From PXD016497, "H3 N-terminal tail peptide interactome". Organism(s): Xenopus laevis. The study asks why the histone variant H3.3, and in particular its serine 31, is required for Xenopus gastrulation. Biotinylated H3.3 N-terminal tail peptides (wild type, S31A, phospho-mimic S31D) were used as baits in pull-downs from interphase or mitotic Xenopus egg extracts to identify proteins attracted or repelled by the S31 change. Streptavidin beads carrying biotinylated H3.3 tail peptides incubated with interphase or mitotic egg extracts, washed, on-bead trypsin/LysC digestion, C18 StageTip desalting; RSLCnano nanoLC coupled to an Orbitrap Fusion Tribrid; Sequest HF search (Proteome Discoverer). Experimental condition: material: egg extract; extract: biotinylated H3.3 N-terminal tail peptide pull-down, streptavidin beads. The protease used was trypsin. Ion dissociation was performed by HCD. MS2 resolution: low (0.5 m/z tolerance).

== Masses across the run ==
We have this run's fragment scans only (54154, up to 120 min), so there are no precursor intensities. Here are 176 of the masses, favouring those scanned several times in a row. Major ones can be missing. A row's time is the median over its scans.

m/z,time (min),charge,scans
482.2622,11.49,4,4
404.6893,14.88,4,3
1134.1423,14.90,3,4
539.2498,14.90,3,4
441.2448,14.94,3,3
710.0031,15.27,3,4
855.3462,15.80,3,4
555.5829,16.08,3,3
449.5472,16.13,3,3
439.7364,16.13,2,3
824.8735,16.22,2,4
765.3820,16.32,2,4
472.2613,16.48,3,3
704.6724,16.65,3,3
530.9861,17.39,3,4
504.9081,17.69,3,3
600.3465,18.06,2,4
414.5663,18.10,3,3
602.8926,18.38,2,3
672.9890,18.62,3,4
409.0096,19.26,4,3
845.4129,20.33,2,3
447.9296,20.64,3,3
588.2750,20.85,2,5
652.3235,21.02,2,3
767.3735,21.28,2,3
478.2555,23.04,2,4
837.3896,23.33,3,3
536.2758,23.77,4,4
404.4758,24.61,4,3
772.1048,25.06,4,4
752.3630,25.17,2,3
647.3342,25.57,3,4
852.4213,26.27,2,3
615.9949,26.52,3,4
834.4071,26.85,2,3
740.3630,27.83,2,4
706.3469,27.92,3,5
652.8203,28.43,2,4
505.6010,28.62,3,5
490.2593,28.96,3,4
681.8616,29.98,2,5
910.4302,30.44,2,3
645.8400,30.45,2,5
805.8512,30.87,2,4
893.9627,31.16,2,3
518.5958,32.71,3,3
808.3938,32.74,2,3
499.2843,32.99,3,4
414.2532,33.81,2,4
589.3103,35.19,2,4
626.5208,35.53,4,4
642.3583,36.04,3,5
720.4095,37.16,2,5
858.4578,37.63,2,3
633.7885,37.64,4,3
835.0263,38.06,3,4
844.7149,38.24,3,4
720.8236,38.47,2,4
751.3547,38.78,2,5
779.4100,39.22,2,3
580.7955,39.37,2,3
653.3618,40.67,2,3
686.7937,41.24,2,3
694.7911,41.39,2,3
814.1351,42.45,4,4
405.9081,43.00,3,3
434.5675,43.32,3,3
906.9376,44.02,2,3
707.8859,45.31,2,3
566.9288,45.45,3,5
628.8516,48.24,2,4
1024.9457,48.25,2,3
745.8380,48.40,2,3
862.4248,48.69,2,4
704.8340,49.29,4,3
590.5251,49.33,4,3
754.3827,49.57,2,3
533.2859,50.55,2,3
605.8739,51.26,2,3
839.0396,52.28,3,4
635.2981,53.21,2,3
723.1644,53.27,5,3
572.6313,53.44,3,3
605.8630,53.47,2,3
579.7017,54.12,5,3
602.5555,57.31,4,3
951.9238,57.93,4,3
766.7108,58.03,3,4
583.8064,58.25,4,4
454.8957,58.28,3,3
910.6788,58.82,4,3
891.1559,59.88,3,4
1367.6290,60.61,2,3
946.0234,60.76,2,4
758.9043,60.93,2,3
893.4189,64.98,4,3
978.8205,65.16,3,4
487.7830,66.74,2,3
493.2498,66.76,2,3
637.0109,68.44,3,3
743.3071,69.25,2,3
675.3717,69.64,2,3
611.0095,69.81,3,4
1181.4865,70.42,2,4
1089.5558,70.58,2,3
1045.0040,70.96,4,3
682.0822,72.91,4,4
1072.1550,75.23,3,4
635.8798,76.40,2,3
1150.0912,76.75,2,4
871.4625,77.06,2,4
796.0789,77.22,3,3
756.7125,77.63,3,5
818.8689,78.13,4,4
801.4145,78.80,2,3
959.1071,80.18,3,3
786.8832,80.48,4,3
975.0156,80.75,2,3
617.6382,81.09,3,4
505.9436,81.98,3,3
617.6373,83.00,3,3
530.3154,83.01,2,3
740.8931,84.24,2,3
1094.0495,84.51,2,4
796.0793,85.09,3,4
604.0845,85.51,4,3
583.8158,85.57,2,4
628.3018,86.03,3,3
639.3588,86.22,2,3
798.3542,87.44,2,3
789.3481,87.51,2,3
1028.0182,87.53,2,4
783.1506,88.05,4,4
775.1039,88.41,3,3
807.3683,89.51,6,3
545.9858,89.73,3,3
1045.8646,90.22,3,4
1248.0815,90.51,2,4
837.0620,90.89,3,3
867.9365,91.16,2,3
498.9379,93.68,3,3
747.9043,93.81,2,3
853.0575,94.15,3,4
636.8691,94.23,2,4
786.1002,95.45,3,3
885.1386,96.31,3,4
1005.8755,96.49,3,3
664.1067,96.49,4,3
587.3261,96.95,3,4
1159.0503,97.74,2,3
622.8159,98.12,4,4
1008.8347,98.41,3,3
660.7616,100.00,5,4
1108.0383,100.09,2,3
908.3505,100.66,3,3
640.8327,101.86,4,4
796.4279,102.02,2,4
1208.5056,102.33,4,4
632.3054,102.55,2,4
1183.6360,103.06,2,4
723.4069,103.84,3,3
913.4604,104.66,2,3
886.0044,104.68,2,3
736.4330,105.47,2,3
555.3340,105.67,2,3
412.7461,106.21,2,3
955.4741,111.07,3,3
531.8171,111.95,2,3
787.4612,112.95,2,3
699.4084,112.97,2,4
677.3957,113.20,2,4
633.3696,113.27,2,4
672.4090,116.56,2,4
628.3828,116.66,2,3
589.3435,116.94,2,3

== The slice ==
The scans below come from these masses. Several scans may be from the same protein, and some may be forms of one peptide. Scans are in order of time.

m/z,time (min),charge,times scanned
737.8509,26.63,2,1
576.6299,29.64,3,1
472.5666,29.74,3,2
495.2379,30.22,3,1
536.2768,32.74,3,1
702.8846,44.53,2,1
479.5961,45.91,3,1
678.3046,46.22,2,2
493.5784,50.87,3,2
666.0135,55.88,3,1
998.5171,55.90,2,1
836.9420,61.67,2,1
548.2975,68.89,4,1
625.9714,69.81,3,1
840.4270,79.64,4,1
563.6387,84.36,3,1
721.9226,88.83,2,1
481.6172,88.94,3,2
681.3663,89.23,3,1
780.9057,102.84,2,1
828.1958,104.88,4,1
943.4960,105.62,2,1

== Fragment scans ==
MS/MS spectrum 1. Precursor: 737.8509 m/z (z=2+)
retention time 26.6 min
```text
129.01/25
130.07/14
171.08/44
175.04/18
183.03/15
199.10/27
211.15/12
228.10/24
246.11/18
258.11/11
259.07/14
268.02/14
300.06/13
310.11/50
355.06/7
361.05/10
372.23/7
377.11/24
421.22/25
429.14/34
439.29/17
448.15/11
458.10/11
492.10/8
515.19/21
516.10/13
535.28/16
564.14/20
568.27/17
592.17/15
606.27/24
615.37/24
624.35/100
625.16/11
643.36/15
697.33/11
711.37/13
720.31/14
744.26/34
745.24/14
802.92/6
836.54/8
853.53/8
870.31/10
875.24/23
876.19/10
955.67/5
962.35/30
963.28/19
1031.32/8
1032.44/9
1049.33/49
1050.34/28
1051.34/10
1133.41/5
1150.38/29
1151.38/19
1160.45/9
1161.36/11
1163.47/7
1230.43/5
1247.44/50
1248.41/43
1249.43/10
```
Peptide call: LNPTSSMTQGPGER, 0.99
Fragment ions:
* 175.04 = y1
* 361.05 = y3
* 458.10 = y4
* 515.19 = y5
* 643.36 = y6
* 744.26 = y7
* 875.24 = y8
* 962.35 = y9
* 1049.33 = y10
* 1150.38 = y11
* 1247.44 = y12
* 624.35 = y12^2
* 228.10 = b2
* 429.14 = y8-H2O^2
* 1031.32 = y10-H2O
* 1133.41 = y11-NH3
* 1230.43 = y12-NH3
* 211.15 = b2-NH3
* 745.24 = y7+i
* 876.19 = y8+i
* 963.28 = y9+i
* 1050.34 = y10+i
* 1151.38 = y11+i
* 1248.41 = y12+i

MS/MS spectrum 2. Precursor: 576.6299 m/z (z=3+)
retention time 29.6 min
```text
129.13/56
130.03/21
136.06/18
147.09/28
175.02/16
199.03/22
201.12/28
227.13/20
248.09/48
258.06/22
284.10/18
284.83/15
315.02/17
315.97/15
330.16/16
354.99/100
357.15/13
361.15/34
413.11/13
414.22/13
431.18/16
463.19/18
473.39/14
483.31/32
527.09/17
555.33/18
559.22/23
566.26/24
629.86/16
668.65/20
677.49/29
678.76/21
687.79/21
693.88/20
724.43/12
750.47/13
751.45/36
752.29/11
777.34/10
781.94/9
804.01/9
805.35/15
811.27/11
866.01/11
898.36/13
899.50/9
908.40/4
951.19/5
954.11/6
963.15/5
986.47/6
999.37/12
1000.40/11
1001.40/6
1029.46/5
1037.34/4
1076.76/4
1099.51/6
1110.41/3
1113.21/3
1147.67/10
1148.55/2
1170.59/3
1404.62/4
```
Peptide call: QFVPEQTSSLQGAAHK, 0.99
Fragment ions:
* 147.09 = y1
* 284.10 = y2
* 354.99 = y3
* 483.31 = y5
* 724.43 = y7
* 811.27 = y8
* 898.36 = y9
* 999.37 = y10
* 677.49 = y13^2
* 559.22 = b10^2
* 687.79 = b13^2
* 129.13 = y1-H2O
* 1110.41 = y11-NH3
* 555.33 = y11-H2O^2
* 258.06 = b2-H2O
* 357.15 = b3-H2O
* 986.47 = b9-H2O
* 1099.51 = b10-H2O
* 248.09 = a2
* 899.50 = y9+i

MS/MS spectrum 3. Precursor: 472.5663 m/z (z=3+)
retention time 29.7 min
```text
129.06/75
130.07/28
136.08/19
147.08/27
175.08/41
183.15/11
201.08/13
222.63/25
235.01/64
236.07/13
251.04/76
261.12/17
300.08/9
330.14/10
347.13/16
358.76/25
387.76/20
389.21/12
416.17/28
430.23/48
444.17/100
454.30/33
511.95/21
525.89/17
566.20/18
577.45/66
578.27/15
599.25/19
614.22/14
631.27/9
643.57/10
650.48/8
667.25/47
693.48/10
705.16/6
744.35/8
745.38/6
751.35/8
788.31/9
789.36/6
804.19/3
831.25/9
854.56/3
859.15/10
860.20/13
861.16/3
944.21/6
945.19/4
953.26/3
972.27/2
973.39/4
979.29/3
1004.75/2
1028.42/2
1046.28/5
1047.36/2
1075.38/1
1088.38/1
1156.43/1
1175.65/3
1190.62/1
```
Peptide call: DFMDRHGIPTAR, 0.99
Fragment ions:
* 175.08 = y1
* 347.13 = y3
* 444.17 = y4
* 222.63 = y4^2
* 614.22 = y6
* 751.35 = y7
* 251.04 = y7^3
* 454.30 = y8^2
* 511.95 = y9^2
* 577.45 = y10^2
* 859.15 = b7
* 430.23 = b7^2
* 972.27 = b8
* 330.14 = y3-NH3
* 235.01 = a2

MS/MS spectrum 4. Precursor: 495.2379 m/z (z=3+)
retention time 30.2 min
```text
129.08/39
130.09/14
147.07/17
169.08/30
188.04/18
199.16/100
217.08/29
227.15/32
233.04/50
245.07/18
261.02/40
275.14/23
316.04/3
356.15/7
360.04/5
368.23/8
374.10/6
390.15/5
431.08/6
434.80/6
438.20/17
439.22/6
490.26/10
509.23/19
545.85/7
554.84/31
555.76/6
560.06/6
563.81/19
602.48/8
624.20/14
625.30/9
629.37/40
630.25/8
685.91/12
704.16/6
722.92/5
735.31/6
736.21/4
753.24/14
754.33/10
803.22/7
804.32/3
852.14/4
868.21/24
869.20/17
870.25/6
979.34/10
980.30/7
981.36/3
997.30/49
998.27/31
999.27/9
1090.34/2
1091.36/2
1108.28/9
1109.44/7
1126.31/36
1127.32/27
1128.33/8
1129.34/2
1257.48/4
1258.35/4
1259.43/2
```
Peptide call: LLMEEDEDAYKK, 0.99
Fragment ions:
* 147.07 = y1
* 275.14 = y2
* 438.20 = y3
* 509.23 = y4
* 624.20 = y5
* 753.24 = y6
* 868.21 = y7
* 434.80 = y7^2
* 997.30 = y8
* 1126.31 = y9
* 563.81 = y9^2
* 1257.48 = y10
* 629.37 = y10^2
* 685.91 = y11^2
* 227.15 = b2
* 129.08 = y1-H2O
* 735.31 = y6-H2O
* 368.23 = y6-H2O^2
* 979.34 = y8-H2O
* 490.26 = y8-H2O^2
* 554.84 = y9-H2O^2
* 199.16 = a2
* 439.22 = y3+i
* 998.27 = y8+i
* 1127.32 = y9+i

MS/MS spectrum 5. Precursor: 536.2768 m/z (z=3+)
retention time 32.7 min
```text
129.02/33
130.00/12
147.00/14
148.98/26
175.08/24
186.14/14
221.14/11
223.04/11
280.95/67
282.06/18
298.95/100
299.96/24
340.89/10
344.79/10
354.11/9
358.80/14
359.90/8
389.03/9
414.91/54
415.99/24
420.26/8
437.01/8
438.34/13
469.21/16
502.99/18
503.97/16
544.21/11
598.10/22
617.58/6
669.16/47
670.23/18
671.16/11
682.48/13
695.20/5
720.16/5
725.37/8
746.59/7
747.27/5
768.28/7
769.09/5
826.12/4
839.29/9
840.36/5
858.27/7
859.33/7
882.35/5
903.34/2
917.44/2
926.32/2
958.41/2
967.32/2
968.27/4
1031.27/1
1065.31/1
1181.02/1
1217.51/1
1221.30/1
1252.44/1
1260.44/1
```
Peptide call: KHIFAQNVAEYMR, 0.99
Fragment ions:
* 175.08 = y1
* 469.21 = y3
* 598.10 = y4
* 669.16 = y5
* 768.28 = y6
* 882.35 = y7
* 298.95 = b5^2
* 725.37 = b6
* 839.29 = b7
* 420.26 = b7^2
* 280.95 = b7^3
* 354.11 = b6-H2O^2
* 670.23 = y5+i
* 769.09 = y6+i
* 840.36 = b7+i

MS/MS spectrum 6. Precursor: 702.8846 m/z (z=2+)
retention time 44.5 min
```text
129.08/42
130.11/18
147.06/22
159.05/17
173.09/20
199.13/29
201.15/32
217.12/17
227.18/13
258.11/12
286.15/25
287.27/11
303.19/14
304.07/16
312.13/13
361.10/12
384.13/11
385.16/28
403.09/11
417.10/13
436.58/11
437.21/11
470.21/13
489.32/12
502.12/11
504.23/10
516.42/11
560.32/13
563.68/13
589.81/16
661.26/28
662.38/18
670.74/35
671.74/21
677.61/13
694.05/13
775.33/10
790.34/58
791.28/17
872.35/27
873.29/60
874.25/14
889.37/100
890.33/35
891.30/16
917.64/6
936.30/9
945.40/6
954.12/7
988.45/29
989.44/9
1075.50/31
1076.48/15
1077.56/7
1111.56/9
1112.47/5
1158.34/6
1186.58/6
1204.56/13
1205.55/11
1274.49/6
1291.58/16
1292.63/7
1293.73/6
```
Peptide call: ISESVVETAQTIK, 0.99
Fragment ions:
* 147.06 = y1
* 361.10 = y3
* 489.32 = y4
* 560.32 = y5
* 661.26 = y6
* 790.34 = y7
* 889.37 = y8
* 988.45 = y9
* 1075.50 = y10
* 1204.56 = y11
* 1291.58 = y12
* 201.15 = b2
* 417.10 = b4
* 129.08 = y1-H2O
* 872.35 = y8-NH3
* 1186.58 = y11-H2O
* 1274.49 = y12-NH3
* 312.13 = b3-H2O
* 173.09 = a2
* 694.05 = prec-H2O^2
* 791.28 = y7+i
* 890.33 = y8+i
* 989.44 = y9+i
* 1076.48 = y10+i
* 1205.55 = y11+i
* 1292.63 = y12+i

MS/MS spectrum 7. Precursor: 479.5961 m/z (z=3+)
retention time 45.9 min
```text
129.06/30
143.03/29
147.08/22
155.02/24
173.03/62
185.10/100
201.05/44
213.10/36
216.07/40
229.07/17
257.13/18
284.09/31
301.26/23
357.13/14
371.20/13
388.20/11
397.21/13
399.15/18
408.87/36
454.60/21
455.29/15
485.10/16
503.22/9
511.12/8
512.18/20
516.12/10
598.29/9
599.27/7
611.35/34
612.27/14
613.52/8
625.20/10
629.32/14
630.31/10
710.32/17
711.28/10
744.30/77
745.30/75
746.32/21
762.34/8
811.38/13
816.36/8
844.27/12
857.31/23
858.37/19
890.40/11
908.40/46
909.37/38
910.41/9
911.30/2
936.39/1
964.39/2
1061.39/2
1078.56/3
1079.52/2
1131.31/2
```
Peptide call: AESAGIPTVVLDHK, 0.99
Fragment ions:
* 147.08 = y1
* 284.09 = y2
* 399.15 = y3
* 512.18 = y4
* 611.35 = y5
* 710.32 = y6
* 811.38 = y7
* 908.40 = y8
* 1078.56 = y10
* 201.05 = b2
* 129.06 = y1-H2O
* 397.21 = y7-H2O^2
* 173.03 = a2
* 612.27 = y5+i
* 711.28 = y6+i
* 1079.52 = y10+i

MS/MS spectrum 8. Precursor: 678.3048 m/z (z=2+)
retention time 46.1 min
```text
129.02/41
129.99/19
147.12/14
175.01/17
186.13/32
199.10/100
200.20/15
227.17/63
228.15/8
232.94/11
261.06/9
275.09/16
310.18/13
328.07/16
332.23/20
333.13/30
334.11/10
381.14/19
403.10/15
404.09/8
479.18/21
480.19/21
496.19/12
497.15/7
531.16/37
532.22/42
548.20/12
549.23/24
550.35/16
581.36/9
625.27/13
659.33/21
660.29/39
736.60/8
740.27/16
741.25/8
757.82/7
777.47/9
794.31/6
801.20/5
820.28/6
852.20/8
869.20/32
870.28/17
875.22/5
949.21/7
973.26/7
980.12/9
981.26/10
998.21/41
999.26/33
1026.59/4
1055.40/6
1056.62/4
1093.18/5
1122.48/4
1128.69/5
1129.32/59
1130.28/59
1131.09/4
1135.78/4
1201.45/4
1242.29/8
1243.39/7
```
Relative to scan 4, this peptide measures about 128.10 Da lighter. The peaks in common include scan 4's b2 and y1. Shifted by that mass: that scan's y3 to 310.18 (y2 here), y4 to 381.14 (y3 here), y5 to 496.19 (y4 here), y6 to 625.27 (y5 here), y7 to 740.27 (y6 here).
Peptide call: LLMEEDEDAYK, 0.99
Fragment ions:
* 147.12 = y1
* 310.18 = y2
* 381.14 = y3
* 496.19 = y4
* 625.27 = y5
* 740.27 = y6
* 869.20 = y7
* 998.21 = y8
* 1129.32 = y9
* 1242.29 = y10
* 227.17 = b2
* 129.02 = y1-H2O
* 479.18 = y4-NH3
* 852.20 = y7-NH3
* 981.26 = y8-NH3
* 199.10 = a2
* 741.25 = y6+i
* 870.28 = y7+i
* 999.26 = y8+i
* 1243.39 = y10+i

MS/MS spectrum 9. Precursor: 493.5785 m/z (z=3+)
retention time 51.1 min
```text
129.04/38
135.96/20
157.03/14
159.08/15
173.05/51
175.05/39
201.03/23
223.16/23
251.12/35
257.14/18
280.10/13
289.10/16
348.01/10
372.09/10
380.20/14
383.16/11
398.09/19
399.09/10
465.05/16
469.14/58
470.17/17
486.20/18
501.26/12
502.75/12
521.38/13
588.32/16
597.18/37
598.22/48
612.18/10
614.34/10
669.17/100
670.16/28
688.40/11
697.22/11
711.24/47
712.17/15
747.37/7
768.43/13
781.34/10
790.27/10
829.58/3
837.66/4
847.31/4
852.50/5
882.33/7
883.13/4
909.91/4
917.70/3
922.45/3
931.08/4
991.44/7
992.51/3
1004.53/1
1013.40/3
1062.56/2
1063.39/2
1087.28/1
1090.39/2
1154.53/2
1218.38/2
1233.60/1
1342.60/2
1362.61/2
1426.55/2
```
Compared with scan 5, the neutral mass is about 128.09 Da lighter. The peaks in common include that scan's y1, y4, y5 and y7. Moved by the same mass: scan 5's b6 to 597.18 (b5 here), b7 to 711.24 (b6 here).
Peptide call: HIFAQNVAEYMR, 0.99
Fragment ions:
* 175.05 = y1
* 598.22 = y4
* 669.17 = y5
* 882.33 = y7
* 251.12 = b2
* 398.09 = b3
* 597.18 = b5
* 711.24 = b6
* 157.03 = y1-H2O
* 289.10 = y2-NH3
* 380.20 = b3-H2O
* 469.14 = y3 or b4
* 135.96 = imm. Y
* 670.16 = y5+i
* 712.17 = b6+i
* 883.13 = y7+i

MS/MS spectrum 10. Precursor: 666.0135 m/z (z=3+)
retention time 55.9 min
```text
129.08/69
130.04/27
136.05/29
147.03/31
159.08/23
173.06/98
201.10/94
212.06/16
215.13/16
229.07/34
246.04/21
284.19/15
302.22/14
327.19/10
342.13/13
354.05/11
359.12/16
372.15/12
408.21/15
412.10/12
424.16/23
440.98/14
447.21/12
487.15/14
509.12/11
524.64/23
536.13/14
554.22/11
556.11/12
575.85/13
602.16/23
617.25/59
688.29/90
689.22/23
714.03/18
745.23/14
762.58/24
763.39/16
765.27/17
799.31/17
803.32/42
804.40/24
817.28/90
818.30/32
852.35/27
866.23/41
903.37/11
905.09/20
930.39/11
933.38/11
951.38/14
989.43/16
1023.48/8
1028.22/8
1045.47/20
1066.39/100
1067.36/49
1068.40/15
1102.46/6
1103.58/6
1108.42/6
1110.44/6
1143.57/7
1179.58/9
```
Peptide call: SLTYKDSGVDIEAGNSLVK, 0.99
Fragment ions:
* 147.03 = y1
* 246.04 = y2
* 359.12 = y3
* 617.25 = y6
* 688.29 = y7
* 817.28 = y8
* 930.39 = y9
* 1045.47 = y10
* 201.10 = b2
* 302.22 = b3
* 852.35 = b8
* 951.38 = b9
* 1066.39 = b10
* 1179.58 = b11
* 129.08 = y1-H2O
* 229.07 = y2-NH3
* 342.13 = y3-NH3
* 799.31 = y8-H2O
* 447.21 = b4-H2O
* 933.38 = b9-H2O
* 524.64 = b10-H2O^2
* 173.06 = a2
* 136.05 = imm. Y
* 689.22 = y7+i
* 818.30 = y8+i
* 1067.36 = b10+i

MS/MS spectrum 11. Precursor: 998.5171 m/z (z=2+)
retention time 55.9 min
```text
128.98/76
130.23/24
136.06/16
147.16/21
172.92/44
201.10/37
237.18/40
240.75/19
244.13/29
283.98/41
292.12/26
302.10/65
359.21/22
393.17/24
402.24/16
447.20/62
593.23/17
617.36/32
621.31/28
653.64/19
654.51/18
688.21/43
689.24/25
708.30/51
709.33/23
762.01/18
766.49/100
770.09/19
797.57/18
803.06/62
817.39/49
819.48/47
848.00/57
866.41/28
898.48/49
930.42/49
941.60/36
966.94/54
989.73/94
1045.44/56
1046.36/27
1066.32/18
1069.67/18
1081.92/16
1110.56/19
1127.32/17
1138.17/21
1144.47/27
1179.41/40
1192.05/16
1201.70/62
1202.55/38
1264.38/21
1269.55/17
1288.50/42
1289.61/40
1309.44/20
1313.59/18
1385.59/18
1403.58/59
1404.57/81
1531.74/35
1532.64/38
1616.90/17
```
Same neutral mass as scan 10, at another charge and at about the same time. Shared peaks include that scan's b11, y1, y3, y6, y7, y8, y9 and y10.
Peptide call: SLTYKDSGVDIEAGNSLVK, 0.99
Fragment ions:
* 147.16 = y1
* 359.21 = y3
* 617.36 = y6
* 688.21 = y7
* 817.39 = y8
* 930.42 = y9
* 1045.44 = y10
* 1144.47 = y11
* 1201.70 = y12
* 1288.50 = y13
* 1403.58 = y14
* 1531.74 = y15
* 766.49 = y15^2
* 848.00 = y16^2
* 898.48 = y17^2
* 201.10 = b2
* 302.10 = b3
* 593.23 = b5
* 708.30 = b6
* 1066.32 = b10
* 1179.41 = b11
* 819.48 = b16^2
* 128.98 = y1-H2O
* 1385.59 = y14-H2O
* 283.98 = b3-H2O
* 447.20 = b4-H2O
* 1532.64 = b15-H2O
* 172.92 = a2
* 989.73 = prec-H2O^2
* 136.06 = imm. Y
* 689.24 = y7+i
* 709.33 = b6+i
* 1046.36 = y10+i
* 1202.55 = y12+i
* 1289.61 = y13+i

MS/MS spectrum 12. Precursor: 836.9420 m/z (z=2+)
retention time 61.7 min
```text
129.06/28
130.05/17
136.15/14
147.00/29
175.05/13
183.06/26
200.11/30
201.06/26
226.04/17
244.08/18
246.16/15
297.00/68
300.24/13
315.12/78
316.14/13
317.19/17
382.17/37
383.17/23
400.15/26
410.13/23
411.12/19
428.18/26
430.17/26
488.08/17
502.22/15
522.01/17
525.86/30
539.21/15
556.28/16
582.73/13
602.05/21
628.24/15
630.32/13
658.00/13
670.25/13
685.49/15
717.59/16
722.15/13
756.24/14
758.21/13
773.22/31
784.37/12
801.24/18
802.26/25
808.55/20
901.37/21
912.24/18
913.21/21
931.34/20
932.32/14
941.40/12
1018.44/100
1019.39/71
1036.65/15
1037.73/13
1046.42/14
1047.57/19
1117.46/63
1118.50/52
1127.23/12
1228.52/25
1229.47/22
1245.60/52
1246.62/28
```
Peptide call: EANIQVSEGDTVLAVK, 0.99
Fragment ions:
* 147.00 = y1
* 246.16 = y2
* 317.19 = y3
* 430.17 = y4
* 630.32 = y6
* 802.26 = y8
* 931.34 = y9
* 1018.44 = y10
* 1117.46 = y11
* 1245.60 = y12
* 315.12 = b3
* 428.18 = b4
* 556.28 = b5
* 129.06 = y1-H2O
* 784.37 = y8-H2O
* 1228.52 = y12-NH3
* 183.06 = b2-H2O
* 297.00 = b3-H2O
* 410.13 = b4-H2O
* 539.21 = b5-NH3
* 400.15 = a4
* 932.32 = y9+i
* 1019.39 = y10+i
* 1118.50 = y11+i
* 1229.47 = y12-NH3+i
* 1246.62 = y12+i

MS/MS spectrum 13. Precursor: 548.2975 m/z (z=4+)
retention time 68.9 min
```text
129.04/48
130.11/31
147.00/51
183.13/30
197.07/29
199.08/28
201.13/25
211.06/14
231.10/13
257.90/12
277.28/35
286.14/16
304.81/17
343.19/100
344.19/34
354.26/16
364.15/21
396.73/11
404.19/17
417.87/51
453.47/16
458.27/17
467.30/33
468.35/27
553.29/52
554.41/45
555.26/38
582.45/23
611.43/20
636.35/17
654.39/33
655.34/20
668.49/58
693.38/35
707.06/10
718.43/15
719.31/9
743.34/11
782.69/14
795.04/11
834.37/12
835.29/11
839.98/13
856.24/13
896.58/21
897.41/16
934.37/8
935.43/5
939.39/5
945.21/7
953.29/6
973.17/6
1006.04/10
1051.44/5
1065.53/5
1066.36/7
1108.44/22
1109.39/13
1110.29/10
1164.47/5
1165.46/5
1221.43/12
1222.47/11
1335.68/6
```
Peptide call: IDGIIDKTIIGDFQKEQEK, 0.99
Fragment ions:
* 147.00 = y1
* 404.19 = y3
* 1051.44 = y8
* 1108.44 = y9
* 1221.43 = y10
* 611.43 = y10^2
* 718.43 = y12^2
* 782.69 = y13^2
* 839.98 = y14^2
* 896.58 = y15^2
* 953.29 = y16^2
* 693.38 = y18^3
* 286.14 = b3
* 553.29 = b15^3
* 129.04 = y1-H2O
* 211.06 = b2-H2O
* 1065.53 = b10-NH3
* 201.13 = a2
* 1109.39 = y9+i
* 1222.47 = y10+i

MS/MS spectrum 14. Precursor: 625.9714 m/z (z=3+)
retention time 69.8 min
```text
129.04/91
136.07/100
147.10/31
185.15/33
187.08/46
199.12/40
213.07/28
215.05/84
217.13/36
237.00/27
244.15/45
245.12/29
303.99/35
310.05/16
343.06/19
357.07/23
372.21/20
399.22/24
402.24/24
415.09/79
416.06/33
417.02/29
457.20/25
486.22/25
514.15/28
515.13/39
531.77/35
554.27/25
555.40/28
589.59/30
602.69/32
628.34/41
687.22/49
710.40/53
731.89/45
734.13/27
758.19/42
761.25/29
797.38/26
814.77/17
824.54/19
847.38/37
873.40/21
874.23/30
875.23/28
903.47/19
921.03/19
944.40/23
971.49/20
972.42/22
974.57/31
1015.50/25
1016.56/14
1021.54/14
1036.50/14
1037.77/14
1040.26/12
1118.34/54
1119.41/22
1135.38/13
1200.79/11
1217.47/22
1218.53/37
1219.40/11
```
Peptide call: IEGDMIVCAAYSHELPK, 0.99
Fragment ions:
* 147.10 = y1
* 244.15 = y2
* 357.07 = y3
* 486.22 = y4
* 710.40 = y6
* 873.40 = y7
* 944.40 = y8
* 1015.50 = y9
* 1118.34 = y10
* 1217.47 = y11
* 415.09 = b4
* 758.19 = b7
* 129.04 = y1-H2O
* 215.05 = a2
* 136.07 = imm. Y
* 1016.56 = y9+i
* 1119.41 = y10+i

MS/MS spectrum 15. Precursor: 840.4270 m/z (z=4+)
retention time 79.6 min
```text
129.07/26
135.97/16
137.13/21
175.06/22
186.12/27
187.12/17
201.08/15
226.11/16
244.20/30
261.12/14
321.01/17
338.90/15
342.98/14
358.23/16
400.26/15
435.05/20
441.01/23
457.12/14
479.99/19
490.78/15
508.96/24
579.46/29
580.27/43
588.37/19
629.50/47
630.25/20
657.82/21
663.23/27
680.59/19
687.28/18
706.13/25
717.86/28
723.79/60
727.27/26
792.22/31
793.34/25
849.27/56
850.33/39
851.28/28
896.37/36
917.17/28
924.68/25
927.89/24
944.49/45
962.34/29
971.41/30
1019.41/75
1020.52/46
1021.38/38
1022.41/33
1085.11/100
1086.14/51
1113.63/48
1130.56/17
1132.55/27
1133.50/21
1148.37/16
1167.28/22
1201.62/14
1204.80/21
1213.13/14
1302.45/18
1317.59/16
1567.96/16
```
Peptide call: unknown

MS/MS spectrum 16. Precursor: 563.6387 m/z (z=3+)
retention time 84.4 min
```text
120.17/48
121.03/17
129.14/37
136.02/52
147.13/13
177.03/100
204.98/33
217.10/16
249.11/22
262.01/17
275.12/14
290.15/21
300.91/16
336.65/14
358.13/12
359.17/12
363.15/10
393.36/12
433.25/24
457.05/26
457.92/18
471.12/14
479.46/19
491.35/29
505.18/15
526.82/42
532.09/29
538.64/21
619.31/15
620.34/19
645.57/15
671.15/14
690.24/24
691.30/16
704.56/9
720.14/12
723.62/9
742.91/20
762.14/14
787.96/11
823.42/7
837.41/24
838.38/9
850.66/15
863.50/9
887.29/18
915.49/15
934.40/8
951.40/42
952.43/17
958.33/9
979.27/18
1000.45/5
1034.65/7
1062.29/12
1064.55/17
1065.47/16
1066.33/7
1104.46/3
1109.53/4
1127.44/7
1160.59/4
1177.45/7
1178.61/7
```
Peptide call: GFGSYLLNFASVASKK, 0.99
Fragment ions:
* 147.13 = y1
* 275.12 = y2
* 433.25 = y4
* 217.10 = y4^2
* 619.31 = y6
* 690.24 = y7
* 837.41 = y8
* 951.40 = y9
* 1064.55 = y10
* 393.36 = y11^3
* 742.91 = y14^2
* 204.98 = b2
* 262.01 = b3
* 934.40 = y9-NH3
* 1160.59 = y11-NH3
* 491.35 = b9-H2O^2
* 526.82 = b10-H2O^2
* 177.03 = a2
* 120.17 = imm. F
* 136.02 = imm. Y
* 838.38 = y8+i
* 952.43 = y9+i

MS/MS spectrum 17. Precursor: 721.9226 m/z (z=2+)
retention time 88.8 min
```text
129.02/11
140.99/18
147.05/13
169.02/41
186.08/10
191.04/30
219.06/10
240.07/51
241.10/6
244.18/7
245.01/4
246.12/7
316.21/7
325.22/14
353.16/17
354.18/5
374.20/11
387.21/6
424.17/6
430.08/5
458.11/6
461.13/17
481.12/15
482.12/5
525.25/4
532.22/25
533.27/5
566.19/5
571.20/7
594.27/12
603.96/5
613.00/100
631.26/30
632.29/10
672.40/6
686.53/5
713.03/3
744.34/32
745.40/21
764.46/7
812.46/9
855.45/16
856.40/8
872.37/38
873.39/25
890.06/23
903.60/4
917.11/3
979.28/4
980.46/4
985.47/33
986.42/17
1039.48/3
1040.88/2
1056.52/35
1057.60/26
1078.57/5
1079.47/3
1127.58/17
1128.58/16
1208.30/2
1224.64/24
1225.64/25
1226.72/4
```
Peptide call: AFPAALQLVASGAVK, 0.99
Fragment ions:
* 147.05 = y1
* 246.12 = y2
* 374.20 = y4
* 461.13 = y5
* 532.22 = y6
* 631.26 = y7
* 744.34 = y8
* 872.37 = y9
* 985.47 = y10
* 1056.52 = y11
* 1127.58 = y12
* 1224.64 = y13
* 613.00 = y13^2
* 686.53 = y14^2
* 219.06 = b2
* 387.21 = b4
* 458.11 = b5
* 571.20 = b6
* 812.46 = b8
* 129.02 = y1-H2O
* 855.45 = y9-NH3
* 1039.48 = y11-NH3
* 191.04 = a2
* 430.08 = a5
* 713.03 = prec-H2O^2
* 533.27 = y6+i
* 632.29 = y7+i
* 856.40 = y9-NH3+i
* 873.39 = y9+i
* 986.42 = y10+i
* 1057.60 = y11+i

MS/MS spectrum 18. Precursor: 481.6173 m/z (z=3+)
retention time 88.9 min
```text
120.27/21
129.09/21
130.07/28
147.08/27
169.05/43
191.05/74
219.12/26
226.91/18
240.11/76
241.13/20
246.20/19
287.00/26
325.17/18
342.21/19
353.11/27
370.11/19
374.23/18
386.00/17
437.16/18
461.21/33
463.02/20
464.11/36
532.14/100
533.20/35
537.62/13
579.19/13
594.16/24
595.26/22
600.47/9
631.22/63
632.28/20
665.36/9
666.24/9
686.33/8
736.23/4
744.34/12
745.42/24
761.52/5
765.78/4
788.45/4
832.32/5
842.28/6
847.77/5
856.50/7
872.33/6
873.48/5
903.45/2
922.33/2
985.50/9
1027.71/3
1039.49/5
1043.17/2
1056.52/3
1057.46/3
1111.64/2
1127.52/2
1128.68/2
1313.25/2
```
Same neutral mass as scan 17, at another charge and at about the same time. Recurring here: scan 17's y6, y7, y8, y9, y10, y11, y12 and y14^2.
Peptide call: AFPAALQLVASGAVK, 0.99
Fragment ions:
* 147.08 = y1
* 246.20 = y2
* 374.23 = y4
* 461.21 = y5
* 532.14 = y6
* 631.22 = y7
* 744.34 = y8
* 872.33 = y9
* 437.16 = y9^2
* 985.50 = y10
* 1056.52 = y11
* 1127.52 = y12
* 686.33 = y14^2
* 219.12 = b2
* 129.09 = y1-H2O
* 130.07 = y1-NH3
* 1039.49 = y11-NH3
* 191.05 = a2
* 120.27 = imm. F
* 533.20 = y6+i
* 632.28 = y7+i

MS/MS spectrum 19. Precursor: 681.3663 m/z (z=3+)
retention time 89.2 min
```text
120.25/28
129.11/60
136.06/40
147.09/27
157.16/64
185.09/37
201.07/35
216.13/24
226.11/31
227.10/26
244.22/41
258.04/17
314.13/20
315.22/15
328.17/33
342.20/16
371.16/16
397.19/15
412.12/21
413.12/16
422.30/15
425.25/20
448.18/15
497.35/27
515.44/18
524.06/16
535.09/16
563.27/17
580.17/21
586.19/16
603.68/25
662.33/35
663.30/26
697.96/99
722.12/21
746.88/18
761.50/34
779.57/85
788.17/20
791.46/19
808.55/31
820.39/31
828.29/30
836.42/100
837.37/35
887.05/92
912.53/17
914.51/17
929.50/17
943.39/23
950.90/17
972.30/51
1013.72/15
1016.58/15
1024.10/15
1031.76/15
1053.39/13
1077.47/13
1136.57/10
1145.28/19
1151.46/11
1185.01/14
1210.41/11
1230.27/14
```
Peptide call: VGLTNYASAYCTGLLLARR, 0.90
Fragment ions:
* 515.44 = y4
* 662.33 = y12^2
* 697.96 = y13^2
* 779.57 = y14^2
* 836.42 = y15^2
* 887.05 = y16^2
* 943.39 = y17^2
* 972.30 = y18^2
* 371.16 = b4
* 314.13 = y2-NH3
* 497.35 = y4-H2O
* 563.27 = b11-H2O^2
* 129.11 = a2
* 157.16 = b2 or y1-H2O
* 136.06 = imm. Y

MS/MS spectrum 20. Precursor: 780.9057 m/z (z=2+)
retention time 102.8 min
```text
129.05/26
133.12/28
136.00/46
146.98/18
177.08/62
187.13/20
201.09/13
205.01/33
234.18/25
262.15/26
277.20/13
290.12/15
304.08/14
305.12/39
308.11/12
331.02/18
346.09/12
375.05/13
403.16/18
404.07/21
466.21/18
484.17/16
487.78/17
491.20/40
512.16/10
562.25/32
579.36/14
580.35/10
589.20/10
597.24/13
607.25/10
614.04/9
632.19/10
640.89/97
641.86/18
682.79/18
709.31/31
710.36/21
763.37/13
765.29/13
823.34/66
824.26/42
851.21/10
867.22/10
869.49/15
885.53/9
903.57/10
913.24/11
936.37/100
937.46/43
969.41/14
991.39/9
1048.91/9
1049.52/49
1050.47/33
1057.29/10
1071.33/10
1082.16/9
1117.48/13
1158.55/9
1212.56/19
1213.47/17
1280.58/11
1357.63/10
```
Relative to scan 16, this peptide measures about 128.10 Da lighter. Recurring here: scan 16's b2, b3 and y1. Shifted by that mass: scan 16's y4 to 305.12 (y3 here), y6 to 491.20 (y5 here), y7 to 562.25 (y6 here), y8 to 709.31 (y7 here), y9 to 823.34 (y8 here).
Peptide call: GFGSYLLNFASVASK, 0.99
Fragment ions:
* 146.98 = y1
* 305.12 = y3
* 404.07 = y4
* 491.20 = y5
* 562.25 = y6
* 709.31 = y7
* 823.34 = y8
* 936.37 = y9
* 1049.52 = y10
* 1212.56 = y11
* 205.01 = b2
* 262.15 = b3
* 512.16 = b5
* 129.05 = y1-H2O
* 331.02 = b4-H2O
* 607.25 = b6-H2O
* 177.08 = a2
* 484.17 = a5
* 597.24 = a6
* 234.18 = y2 or a3
* 136.00 = imm. Y
* 824.26 = y8+i
* 937.46 = y9+i
* 1050.47 = y10+i
* 1213.47 = y11+i

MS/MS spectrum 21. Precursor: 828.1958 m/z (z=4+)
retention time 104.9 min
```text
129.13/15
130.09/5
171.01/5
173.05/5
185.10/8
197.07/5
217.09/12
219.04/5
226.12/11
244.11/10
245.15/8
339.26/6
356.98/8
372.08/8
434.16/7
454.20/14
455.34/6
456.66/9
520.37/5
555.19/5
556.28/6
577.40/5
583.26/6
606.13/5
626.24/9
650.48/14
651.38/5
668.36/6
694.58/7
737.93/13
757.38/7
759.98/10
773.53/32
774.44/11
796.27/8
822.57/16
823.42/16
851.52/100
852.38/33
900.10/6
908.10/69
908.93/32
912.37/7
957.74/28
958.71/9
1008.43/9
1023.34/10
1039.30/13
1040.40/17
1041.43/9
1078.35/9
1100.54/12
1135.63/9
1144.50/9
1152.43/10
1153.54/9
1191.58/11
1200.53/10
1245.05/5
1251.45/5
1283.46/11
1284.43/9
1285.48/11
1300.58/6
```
Peptide call: MLPQLDTIQAGDLVIGVASSGVHSNGFSLVRK, 0.99
Fragment ions:
* 1144.50 = y10
* 1300.58 = y12
* 694.58 = y13^2
* 737.93 = y14^2
* 773.53 = y15^2
* 851.52 = y17^2
* 908.10 = y18^2
* 957.74 = y19^2
* 1100.54 = y22^2
* 1135.63 = y23^2
* 583.26 = b5
* 912.37 = b8
* 1040.40 = b9
* 1283.46 = b12
* 1152.43 = b23^2
* 129.13 = y1-H2O
* 217.09 = a2
* 1041.43 = b9+i
* 1284.43 = b12+i

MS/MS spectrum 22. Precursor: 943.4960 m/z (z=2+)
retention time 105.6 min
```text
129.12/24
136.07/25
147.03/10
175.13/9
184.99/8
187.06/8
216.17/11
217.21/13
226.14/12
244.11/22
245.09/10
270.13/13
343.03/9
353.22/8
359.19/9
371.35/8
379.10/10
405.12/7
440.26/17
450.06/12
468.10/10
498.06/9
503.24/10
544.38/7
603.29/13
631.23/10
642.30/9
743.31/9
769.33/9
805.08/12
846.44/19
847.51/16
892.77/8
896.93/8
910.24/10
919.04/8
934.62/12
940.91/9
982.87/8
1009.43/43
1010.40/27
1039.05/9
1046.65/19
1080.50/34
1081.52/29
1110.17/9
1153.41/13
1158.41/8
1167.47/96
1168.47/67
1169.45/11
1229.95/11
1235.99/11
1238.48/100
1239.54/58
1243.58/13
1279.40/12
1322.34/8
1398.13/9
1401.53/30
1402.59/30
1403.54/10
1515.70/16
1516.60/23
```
Peptide call: VGLTNYASAYCTGLLLAR, 0.99
Fragment ions:
* 175.13 = y1
* 359.19 = y3
* 642.30 = y6
* 743.31 = y7
* 846.44 = y8
* 1009.43 = y9
* 1080.50 = y10
* 1167.47 = y11
* 1238.48 = y12
* 1401.53 = y13
* 1515.70 = y14
* 270.13 = b3
* 353.22 = b4-H2O
* 468.10 = b5-NH3
* 631.23 = b6-NH3
* 129.12 = a2
* 934.62 = prec-H2O^2
* 136.07 = imm. Y
* 1010.40 = y9+i
* 1081.52 = y10+i
* 1168.47 = y11+i
* 1239.54 = y12+i
* 1402.59 = y13+i

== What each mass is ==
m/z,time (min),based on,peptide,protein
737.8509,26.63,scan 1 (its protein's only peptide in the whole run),LNPTSSMTQGPGER,Mitotic-spindle organizing protein 2B isoform X1 (A0A8J1L360) (rests on one peptide)
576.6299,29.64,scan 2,QFVPEQTSSLQGAAHK,gart.L
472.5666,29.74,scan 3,DFMDRHGIPTAR,gart.L
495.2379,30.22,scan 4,LLMEEDEDAYKK,rpl5.S (or a close relative)
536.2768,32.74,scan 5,KHIFAQNVAEYMR,rpl5.S
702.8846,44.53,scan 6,ISESVVETAQTIK,syap1.S
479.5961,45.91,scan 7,AESAGIPTVVLDHK,gart.L
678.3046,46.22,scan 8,LLMEEDEDAYK,rpl5.S (or a close relative)
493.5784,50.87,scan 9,HIFAQNVAEYMR,rpl5.S
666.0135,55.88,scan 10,SLTYKDSGVDIEAGNSLVK,gart.L
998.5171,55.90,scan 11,SLTYKDSGVDIEAGNSLVK,gart.L
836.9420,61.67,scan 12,EANIQVSEGDTVLAVK,Ubiquitin-like domain-containing protein (A0A974H5N2)
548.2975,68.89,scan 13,IDGIIDKTIIGDFQKEQEK,syap1.S
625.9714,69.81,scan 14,IEGDMIVCAAYSHELPK,rpl5.S
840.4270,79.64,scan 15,unlabelled,-
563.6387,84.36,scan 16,GFGSYLLNFASVASKK,syap1.S
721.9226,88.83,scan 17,AFPAALQLVASGAVK,gart.L
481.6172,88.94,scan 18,AFPAALQLVASGAVK,gart.L
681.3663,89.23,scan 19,VGLTNYASAYCTGLLLARR,rpl5.S
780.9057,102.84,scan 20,GFGSYLLNFASVASK,syap1.S
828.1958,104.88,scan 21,MLPQLDTIQAGDLVIGVASSGVHSNGFSLVRK,gart.L
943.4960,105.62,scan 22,VGLTNYASAYCTGLLLAR,rpl5.S

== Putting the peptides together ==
- Scans 2, 3, 7, 10, 11, 17, 18 and 21: 6 peptides of Trifunctional purine biosynthetic protein adenosine-3 (gart.L, A0A1L8HCS3). These scans cover residues 112-123, 434-452, 598-629, 793-808, 854-867 and 984-998 of its 1013 residues.
- Scans 4, 5, 8, 9, 14, 19 and 22: 7 peptides of Large ribosomal subunit protein uL18 (rpl5.S, Q8AVX2). These scans cover residues 69-85, 90-108 and 197-221 of its 296 residues. 2 of the peptides could also come from a close relative.
- Scans 6, 13, 16 and 20: 4 peptides of Synapse-associated protein 1 (syap1.S, Q7ZYD8). These scans cover residues 69-97 and 105-123 of its 364 residues.